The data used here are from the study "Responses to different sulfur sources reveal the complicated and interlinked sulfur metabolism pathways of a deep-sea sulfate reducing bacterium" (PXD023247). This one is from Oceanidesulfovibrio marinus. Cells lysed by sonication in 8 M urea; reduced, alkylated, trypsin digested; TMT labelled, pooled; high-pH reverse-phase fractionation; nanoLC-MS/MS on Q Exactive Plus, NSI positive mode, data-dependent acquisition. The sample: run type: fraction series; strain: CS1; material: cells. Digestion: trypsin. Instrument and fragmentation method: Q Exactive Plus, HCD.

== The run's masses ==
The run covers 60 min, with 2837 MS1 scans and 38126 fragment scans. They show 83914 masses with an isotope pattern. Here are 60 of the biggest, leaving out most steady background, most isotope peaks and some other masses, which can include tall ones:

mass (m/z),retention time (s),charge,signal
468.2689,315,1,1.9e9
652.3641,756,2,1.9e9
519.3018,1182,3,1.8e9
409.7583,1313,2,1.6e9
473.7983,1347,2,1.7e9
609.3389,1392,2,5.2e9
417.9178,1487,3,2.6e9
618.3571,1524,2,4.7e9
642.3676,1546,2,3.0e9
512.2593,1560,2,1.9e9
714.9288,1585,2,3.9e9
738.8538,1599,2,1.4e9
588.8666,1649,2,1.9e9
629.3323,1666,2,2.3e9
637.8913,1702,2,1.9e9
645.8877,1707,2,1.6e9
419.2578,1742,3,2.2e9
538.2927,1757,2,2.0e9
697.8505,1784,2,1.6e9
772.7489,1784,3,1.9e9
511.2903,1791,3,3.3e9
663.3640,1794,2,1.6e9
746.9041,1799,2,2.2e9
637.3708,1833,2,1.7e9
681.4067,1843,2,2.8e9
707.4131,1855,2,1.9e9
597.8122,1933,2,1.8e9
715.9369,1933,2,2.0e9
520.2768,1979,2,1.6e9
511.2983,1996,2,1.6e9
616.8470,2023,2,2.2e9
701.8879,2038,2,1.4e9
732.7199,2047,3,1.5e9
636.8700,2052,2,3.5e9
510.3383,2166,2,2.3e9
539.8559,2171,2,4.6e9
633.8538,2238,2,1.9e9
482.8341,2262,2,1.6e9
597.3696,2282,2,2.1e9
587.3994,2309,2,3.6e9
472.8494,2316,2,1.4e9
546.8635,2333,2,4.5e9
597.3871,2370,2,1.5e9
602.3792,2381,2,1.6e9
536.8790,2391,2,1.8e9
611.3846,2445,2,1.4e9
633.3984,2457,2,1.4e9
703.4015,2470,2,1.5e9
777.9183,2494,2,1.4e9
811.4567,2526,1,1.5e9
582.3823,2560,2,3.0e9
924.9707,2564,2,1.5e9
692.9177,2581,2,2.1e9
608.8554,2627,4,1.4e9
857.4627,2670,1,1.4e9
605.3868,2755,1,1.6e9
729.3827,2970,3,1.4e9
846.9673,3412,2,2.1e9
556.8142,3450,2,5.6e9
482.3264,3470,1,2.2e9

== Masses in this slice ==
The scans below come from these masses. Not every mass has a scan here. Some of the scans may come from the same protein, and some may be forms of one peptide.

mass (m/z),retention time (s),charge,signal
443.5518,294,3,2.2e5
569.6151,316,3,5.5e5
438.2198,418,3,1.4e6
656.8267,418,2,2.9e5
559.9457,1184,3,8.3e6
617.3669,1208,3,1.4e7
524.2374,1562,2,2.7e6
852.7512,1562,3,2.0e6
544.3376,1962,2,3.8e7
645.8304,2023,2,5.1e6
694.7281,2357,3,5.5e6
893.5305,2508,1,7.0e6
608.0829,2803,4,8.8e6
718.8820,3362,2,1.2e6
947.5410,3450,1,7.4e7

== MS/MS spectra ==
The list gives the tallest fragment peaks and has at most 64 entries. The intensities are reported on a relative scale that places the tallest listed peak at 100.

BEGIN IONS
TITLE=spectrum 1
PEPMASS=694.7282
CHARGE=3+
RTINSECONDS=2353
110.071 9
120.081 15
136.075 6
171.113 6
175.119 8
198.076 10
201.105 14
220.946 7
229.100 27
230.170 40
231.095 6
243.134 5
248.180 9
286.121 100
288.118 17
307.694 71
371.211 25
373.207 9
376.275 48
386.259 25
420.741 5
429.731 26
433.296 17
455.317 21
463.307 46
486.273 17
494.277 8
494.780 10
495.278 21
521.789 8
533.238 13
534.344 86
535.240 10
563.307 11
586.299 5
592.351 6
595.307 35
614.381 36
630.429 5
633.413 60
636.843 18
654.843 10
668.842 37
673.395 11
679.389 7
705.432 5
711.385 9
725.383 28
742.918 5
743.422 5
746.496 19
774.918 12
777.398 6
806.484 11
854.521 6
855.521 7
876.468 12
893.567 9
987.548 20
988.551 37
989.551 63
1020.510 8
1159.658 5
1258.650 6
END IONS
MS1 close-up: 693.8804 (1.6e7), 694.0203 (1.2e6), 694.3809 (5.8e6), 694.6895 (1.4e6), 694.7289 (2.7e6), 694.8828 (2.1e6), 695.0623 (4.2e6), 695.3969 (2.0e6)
Peak identities:
376.28  y1 +K[TMT6plex]
463.31  y2 +S
534.34  y3 +A
633.41  y4 +V
746.50  y5 +L
893.57  y6 +F
614.38  b3 +[TMT6plex]-RLD
307.69  b3++
420.74  b5++ +PE
521.79  b7++ +TT
595.31  b8++ +M[Oxidation]
668.84  b9++ +F
725.38  b10++ +L
774.92  b11++ +V
586.30  b8-H2O++
673.40  prec-CH4SO+++
171.11  int(VA)
231.10  int(ET)
120.08  imm F
230.17  tag ion
Candidates:
1) [TMT6plex]-RLDPETTM[Oxidation]FLVASK[TMT6plex], 0.99

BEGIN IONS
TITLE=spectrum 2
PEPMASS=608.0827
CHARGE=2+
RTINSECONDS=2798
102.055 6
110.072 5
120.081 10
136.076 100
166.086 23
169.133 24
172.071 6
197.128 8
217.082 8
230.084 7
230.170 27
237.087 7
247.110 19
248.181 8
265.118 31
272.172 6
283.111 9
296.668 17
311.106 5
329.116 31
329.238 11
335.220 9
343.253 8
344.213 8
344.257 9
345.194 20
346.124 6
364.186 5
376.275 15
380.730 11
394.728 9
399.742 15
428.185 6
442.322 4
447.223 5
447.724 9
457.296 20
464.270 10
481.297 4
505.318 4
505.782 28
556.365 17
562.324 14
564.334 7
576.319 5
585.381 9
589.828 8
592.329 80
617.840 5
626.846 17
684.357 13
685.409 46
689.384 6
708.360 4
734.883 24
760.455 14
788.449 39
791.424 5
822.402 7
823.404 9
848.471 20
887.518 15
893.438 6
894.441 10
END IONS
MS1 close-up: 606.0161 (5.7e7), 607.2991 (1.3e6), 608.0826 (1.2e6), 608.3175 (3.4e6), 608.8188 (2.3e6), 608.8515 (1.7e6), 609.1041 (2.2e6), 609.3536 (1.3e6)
Peak identities: -
Candidates: unidentified

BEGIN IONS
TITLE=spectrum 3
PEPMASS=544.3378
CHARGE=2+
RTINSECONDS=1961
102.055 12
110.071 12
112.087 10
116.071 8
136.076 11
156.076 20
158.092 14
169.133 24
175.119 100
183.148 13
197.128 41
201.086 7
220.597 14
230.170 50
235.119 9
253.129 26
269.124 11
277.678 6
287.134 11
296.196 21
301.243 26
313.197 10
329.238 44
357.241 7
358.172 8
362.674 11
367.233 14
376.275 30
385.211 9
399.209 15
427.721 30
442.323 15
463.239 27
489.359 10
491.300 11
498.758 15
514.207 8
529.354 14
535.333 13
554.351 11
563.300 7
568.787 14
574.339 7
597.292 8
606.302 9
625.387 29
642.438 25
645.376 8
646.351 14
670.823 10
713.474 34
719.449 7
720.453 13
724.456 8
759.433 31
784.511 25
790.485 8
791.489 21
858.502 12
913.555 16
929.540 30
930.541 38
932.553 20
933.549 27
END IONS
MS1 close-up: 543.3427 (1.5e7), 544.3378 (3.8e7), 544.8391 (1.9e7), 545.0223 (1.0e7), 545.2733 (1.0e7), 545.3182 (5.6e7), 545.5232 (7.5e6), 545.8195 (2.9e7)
Peak identities:
175.12  y1 +R
646.35  y6
759.43  y7 +L
329.24  b1 +[TMT6plex]-V
442.32  b2 +L
529.35  b3 +S
642.44  b4 +L
713.47  b5 +A
784.51  b6 +A
913.56  b7 +E
158.09  y1-NH3
287.13  y2-NH3
358.17  y3-NH3
301.24  a1
535.33  prec-H2O++
102.06  imm E
112.09  imm R-NH3
230.17  tag ion
Candidates:
1) [TMT6plex]-VLSLAAER, 0.99

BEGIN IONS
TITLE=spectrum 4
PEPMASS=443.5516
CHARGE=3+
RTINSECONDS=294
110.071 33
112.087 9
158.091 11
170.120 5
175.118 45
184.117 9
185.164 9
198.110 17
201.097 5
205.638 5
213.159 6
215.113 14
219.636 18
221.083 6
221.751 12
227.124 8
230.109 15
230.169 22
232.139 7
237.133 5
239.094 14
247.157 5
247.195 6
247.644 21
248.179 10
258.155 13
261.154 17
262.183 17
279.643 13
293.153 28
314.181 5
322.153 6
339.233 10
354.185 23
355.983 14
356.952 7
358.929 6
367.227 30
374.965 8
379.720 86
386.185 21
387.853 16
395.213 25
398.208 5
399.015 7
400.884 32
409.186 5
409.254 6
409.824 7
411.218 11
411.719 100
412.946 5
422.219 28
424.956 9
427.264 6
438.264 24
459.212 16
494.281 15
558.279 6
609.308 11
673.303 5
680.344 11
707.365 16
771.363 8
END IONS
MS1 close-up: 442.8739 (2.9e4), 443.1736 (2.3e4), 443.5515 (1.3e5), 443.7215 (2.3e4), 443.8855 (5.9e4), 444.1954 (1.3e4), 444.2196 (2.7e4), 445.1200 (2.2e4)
Peak identities:
175.12  y1 +R
322.15  y2 +M[Oxidation]
459.21  y3 +H
230.11  y3++
558.28  y4 +V
279.64  y4++
673.30  y5 +D
367.23  b1 +[TMT6plex]-H
184.12  b1++
438.26  b2 +A
219.64  b2++
293.15  b3++ +M[Oxidation]
771.36  b5 +AD
386.19  b5++
158.09  y1-NH3
258.16  y2-CH4SO
395.21  y3-CH4SO
198.11  y3-CH4SO++
494.28  y4-CH4SO
247.64  y4-CH4SO++
609.31  y5-CH4SO
680.34  y6-CH4SO
707.37  b5-CH4SO
339.23  a1
422.22  prec-CH4SO+++
110.07  imm H
112.09  imm R-NH3
230.17  tag ion
Candidates:
1) [TMT6plex]-HAM[Oxidation]ADVHM[Oxidation]R, 0.99

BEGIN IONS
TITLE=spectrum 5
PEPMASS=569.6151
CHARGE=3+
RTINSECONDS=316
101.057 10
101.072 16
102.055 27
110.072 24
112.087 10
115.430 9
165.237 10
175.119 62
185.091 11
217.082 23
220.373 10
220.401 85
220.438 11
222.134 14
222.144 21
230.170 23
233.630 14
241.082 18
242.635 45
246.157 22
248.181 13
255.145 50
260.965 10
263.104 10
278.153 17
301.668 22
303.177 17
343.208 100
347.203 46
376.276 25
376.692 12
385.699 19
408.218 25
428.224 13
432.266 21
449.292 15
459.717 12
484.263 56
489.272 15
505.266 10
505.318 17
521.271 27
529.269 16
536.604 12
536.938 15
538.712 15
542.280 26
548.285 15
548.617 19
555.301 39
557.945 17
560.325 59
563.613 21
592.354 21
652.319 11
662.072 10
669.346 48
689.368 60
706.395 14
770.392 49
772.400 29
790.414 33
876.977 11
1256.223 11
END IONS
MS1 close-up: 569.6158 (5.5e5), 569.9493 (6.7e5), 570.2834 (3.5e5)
Peak identities:
175.12  y1 +R
246.16  y2 +A
347.20  y3 +T
484.26  y4 +H
242.64  y4++
555.30  y5 +A
278.15  y5++
669.35  y6 +N
770.39  y7 +T
385.70  y7++
432.27  b2 +[TMT6plex]-TT
560.33  b3 +Q
689.37  b4 +E
790.41  b5 +T
233.63  y4-H2O++
652.32  y6-NH3
376.69  y7-H2O++
772.40  b5-H2O
548.29  prec-CH4SO+++
563.61  prec-H2O+++
101.07  imm Q
102.06  imm E
110.07  imm H
112.09  imm R-NH3
230.17  tag ion
548.62  prec-CH4SO+++ isotope
Candidates:
1) [TMT6plex]-TTQETM[Oxidation]TNAHTAR, 0.99

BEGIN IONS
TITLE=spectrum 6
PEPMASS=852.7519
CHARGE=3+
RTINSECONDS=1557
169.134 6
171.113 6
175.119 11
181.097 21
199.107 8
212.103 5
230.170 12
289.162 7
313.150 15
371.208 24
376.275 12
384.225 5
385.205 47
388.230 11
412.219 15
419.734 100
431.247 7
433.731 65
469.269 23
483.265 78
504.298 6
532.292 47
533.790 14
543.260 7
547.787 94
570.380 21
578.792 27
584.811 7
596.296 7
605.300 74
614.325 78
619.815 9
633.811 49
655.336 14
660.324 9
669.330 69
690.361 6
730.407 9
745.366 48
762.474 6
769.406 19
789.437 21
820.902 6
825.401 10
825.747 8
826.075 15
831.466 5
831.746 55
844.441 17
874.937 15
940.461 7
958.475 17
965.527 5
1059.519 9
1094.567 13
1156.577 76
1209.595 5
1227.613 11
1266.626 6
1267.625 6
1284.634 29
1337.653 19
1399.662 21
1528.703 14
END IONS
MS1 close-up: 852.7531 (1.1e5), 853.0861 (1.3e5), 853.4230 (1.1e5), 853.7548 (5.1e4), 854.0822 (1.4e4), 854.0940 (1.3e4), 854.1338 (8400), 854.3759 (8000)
Peak identities:
175.12  y1 +R
289.16  y2 +N
388.23  y3 +V
614.33  y5 +PE
745.37  y6 +M
844.44  y7 +V
958.48  y8 +N
1059.52  y9 +T
1156.58  y10 +P
578.79  y10++
1227.61  y11 +A
1284.63  y12 +G
431.25  b2 +[TMT6plex]-SN
532.29  b3 +T
371.21  y3-NH3
940.46  y8-H2O
1209.60  y11-H2O
605.30  y11-H2O++
1266.63  y12-H2O
633.81  y12-H2O++
769.41  b6-CH4SO
965.53  b8-CH4SO
1094.57  b9-CH4SO
504.30  a3
313.15  int(NTP)
412.22  int(PTNV)
543.26  int(PTNVM)
230.17  tag ion
1267.63  y12-H2O isotope
Candidates:
1) [TMT6plex]-SNTPM[Oxidation]GPVENGAPTNVMPEVNR, 0.99

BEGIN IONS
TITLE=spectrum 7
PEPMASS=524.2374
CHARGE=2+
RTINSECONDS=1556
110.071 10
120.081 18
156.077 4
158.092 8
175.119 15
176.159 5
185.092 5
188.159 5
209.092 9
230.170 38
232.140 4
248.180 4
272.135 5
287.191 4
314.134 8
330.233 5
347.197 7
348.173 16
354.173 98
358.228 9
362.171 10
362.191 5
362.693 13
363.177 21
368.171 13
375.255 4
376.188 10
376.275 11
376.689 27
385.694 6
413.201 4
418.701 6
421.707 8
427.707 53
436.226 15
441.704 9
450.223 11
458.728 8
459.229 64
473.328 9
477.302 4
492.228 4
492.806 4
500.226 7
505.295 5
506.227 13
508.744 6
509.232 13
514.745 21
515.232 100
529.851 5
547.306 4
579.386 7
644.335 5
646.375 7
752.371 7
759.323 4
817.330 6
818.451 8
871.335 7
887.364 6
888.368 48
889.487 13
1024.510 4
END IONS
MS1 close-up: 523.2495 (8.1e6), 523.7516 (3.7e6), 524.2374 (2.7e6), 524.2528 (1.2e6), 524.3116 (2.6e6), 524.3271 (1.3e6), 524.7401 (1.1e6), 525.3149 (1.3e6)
Peak identities: -
Candidates: no peptide assigned

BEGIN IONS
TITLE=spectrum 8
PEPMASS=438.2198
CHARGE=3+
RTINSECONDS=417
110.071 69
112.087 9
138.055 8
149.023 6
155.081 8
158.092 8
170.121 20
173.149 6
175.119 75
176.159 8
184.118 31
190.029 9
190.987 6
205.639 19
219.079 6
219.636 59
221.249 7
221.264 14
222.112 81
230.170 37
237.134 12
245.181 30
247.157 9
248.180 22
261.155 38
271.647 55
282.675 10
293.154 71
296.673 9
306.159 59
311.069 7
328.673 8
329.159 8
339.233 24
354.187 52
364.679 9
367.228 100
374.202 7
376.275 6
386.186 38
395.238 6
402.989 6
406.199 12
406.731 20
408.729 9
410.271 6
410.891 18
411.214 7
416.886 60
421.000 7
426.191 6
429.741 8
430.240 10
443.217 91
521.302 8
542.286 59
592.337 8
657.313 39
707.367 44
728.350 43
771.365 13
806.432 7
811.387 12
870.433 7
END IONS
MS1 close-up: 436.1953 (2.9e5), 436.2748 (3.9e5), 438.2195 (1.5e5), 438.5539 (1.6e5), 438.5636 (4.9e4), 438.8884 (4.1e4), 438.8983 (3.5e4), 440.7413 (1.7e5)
Compared with scan 4, this peptide measures about 16.00 Da lighter. Recurring here: scan 4's b1, b1++, b2++, b3++, b5, b5++ and y1. Shifted by that mass, divided by the ion's charge: that scan's y2 to 306.16, y3 to 443.22, y3++ to 222.11, y4 to 542.29, y4++ to 271.65.
Peak identities:
175.12  y1 +R
306.16  y2 +M
443.22  y3 +H
222.11  y3++
542.29  y4 +V
271.65  y4++
657.31  y5 +D
329.16  y5++
728.35  y6 +A
364.68  y6++
367.23  b1 +[TMT6plex]-H
184.12  b1++
219.64  b2++ +A
293.15  b3++ +M[Oxidation]
328.67  b4++ +A
771.37  b5 +D
386.19  b5++
870.43  b6 +V
158.09  y1-NH3
426.19  y3-NH3
811.39  y7-CH4SO
521.30  b3-CH4SO
592.34  b4-CH4SO
707.37  b5-CH4SO
806.43  b6-CH4SO
339.23  a1
410.27  a2
416.89  prec-CH4SO+++
219.08  int(AM[Oxidation])
237.13  int(VH)
110.07  imm H
112.09  imm R-NH3
230.17  tag ion
Candidates:
1) [TMT6plex]-HAM[Oxidation]ADVHMR, 0.99

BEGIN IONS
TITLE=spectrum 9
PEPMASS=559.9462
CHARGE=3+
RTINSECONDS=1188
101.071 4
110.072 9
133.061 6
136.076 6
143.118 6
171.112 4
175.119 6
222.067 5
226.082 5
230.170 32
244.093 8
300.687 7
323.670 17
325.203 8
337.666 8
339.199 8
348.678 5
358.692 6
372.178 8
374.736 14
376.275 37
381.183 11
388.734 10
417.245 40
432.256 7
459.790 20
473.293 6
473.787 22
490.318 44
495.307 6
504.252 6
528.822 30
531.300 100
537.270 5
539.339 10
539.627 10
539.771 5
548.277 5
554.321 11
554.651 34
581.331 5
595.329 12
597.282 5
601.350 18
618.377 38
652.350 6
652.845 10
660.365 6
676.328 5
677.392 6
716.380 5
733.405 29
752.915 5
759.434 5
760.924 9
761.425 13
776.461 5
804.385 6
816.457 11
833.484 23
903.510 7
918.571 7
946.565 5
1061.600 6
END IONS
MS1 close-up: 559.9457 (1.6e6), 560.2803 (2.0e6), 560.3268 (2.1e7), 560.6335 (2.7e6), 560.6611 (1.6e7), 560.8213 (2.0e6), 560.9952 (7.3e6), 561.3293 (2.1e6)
Peak identities:
175.12  y1 +R
432.26  y4 +GTV
676.33  y6 +ED
804.39  y7 +Q
537.27  b2 +[TMT6plex]-C[Carbamidomethyl]F
337.67  b3++ +H
381.18  b4++ +S
372.18  b4-H2O++
101.07  imm Q
110.07  imm H
230.17  tag ion
Candidates:
1) [TMT6plex]-C[Carbamidomethyl]FHSLQEDGTVR, 0.90

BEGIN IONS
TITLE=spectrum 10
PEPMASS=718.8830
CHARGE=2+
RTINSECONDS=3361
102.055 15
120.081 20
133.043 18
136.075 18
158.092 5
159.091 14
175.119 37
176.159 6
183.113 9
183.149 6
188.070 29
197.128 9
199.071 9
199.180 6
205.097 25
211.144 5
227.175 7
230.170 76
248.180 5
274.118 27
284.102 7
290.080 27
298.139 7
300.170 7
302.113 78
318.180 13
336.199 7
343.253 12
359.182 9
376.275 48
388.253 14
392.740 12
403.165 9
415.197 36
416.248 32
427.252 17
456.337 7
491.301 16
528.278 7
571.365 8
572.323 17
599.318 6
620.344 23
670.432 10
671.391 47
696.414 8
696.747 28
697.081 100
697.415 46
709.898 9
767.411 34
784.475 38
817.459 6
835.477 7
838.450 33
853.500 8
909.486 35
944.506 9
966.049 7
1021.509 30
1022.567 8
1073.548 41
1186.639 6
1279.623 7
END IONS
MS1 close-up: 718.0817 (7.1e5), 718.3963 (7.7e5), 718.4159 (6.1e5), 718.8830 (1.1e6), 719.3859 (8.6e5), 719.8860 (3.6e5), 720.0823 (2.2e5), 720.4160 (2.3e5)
Peak identities:
376.28  y1 +K[TMT6plex]
491.30  y2 +D
620.34  y3 +E
767.41  y4 +F
838.45  y5 +A
909.49  y6 +A
1022.57  y7 +L
302.11  b2 +DW
415.20  b3 +L
528.28  b4 +L
599.32  b5 +A
284.10  b2-H2O
274.12  a2
102.06  imm E
120.08  imm F
159.09  imm W
230.17  tag ion
Candidates:
1) DWLLAAFEDK[TMT6plex], 0.99

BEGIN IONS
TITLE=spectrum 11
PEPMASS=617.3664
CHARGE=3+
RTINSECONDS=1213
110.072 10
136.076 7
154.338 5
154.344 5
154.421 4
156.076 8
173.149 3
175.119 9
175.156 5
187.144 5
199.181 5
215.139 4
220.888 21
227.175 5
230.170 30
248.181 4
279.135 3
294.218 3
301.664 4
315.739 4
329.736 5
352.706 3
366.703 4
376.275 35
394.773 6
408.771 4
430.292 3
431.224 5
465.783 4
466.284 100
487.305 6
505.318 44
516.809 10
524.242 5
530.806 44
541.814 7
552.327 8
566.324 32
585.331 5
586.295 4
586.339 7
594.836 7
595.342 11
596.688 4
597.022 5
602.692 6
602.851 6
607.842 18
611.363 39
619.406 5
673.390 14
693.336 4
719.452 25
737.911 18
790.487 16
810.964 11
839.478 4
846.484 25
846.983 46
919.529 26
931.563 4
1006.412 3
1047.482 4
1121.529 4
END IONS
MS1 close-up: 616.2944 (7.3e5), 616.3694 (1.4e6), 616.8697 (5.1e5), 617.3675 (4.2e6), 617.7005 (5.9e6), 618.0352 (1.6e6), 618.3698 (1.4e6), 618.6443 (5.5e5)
Peak identities:
376.28  y1 +K[TMT6plex]
505.32  y2 +E
719.45  y4 +TI
790.49  y5 +A
919.53  y6 +E
294.22  b1++ +[TMT6plex]-K[TMT6plex]
329.74  b2++ +A
408.77  b4++ +GT
931.56  b5 +D
466.28  b5++
530.81  b6++ +E
566.32  b7++ +A
673.39  b9++ +TI
737.91  b10++ +E
487.31  y2-H2O
607.84  b8-H2O++
611.36  prec-H2O+++
187.14  int(TI-CO)
215.14  int(TI)
230.17  tag ion
Candidates:
1) [TMT6plex]-K[TMT6plex]AGTDEATIEK[TMT6plex], 0.99

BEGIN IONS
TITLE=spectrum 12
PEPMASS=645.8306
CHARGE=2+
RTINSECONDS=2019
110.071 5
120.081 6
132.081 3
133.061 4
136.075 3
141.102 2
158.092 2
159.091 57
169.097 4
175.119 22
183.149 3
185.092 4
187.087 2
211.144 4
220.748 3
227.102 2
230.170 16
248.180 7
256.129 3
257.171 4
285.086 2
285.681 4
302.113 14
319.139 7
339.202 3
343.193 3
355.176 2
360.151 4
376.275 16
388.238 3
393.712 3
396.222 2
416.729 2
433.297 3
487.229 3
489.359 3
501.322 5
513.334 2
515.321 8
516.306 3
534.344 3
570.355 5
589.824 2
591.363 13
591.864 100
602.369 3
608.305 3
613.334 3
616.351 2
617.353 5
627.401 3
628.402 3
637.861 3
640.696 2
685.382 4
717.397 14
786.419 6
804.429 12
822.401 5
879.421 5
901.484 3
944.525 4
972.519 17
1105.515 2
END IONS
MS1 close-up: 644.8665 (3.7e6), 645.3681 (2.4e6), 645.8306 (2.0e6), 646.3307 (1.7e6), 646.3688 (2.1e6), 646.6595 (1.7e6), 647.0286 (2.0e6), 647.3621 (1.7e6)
Peak identities:
133.06  y1 +N
319.14  y2 +W
487.23  y4 +PA
388.24  b2 +[TMT6plex]-SA
501.32  b3 +L
602.37  b4 +T
717.40  b5 +D
804.43  b6 +S
901.48  b7 +P
972.52  b8 +A
302.11  y2-NH3
786.42  b6-H2O
944.53  a8
256.13  int(SPA)
355.18  int(PAW)
159.09  imm W
230.17  tag ion
Candidates:
1) [TMT6plex]-SALTDSPAWN, 0.99

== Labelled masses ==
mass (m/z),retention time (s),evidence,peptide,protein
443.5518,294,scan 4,[TMT6plex]-HAM[Oxidation]ADVHM[Oxidation]R,pgi
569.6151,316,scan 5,[TMT6plex]-TTQETM[Oxidation]TNAHTAR,pgi
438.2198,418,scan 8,[TMT6plex]-HAM[Oxidation]ADVHMR,pgi
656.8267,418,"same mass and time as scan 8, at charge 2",[TMT6plex]-HAM[Oxidation]ADVHMR,pgi
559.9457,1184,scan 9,[TMT6plex]-C[Carbamidomethyl]FHSLQEDGTVR,PAS domain S-box protein (A0ABX6NFA0)
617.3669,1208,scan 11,[TMT6plex]-K[TMT6plex]AGTDEATIEK[TMT6plex],pgi
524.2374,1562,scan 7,unassigned,-
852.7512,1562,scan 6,[TMT6plex]-SNTPM[Oxidation]GPVENGAPTNVMPEVNR,pgi
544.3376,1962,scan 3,[TMT6plex]-VLSLAAER,PAS domain S-box protein (A0ABX6NFA0)
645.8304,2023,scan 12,[TMT6plex]-SALTDSPAWN,pgi
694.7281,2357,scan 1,[TMT6plex]-RLDPETTM[Oxidation]FLVASK[TMT6plex],pgi
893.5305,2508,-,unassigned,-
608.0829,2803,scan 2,unassigned,-
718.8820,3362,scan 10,DWLLAAFEDK[TMT6plex],pgi
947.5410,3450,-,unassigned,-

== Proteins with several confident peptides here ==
- Scans 1, 4, 5, 6, 8, 10, 11 and 12: 7 peptides of Glucose-6-phosphate isomerase (pgi, A0ABX6NKC6). These scans cover residues 2-11, 18-26, 102-123, 196-209, 212-234 and 447-457 of its 552 residues.
- Scans 3 and 9: 2 peptides of PAS domain S-box protein (E8L03_10195, A0ABX6NFA0). These scans cover residues 564-575 and 686-693 of its 799 residues.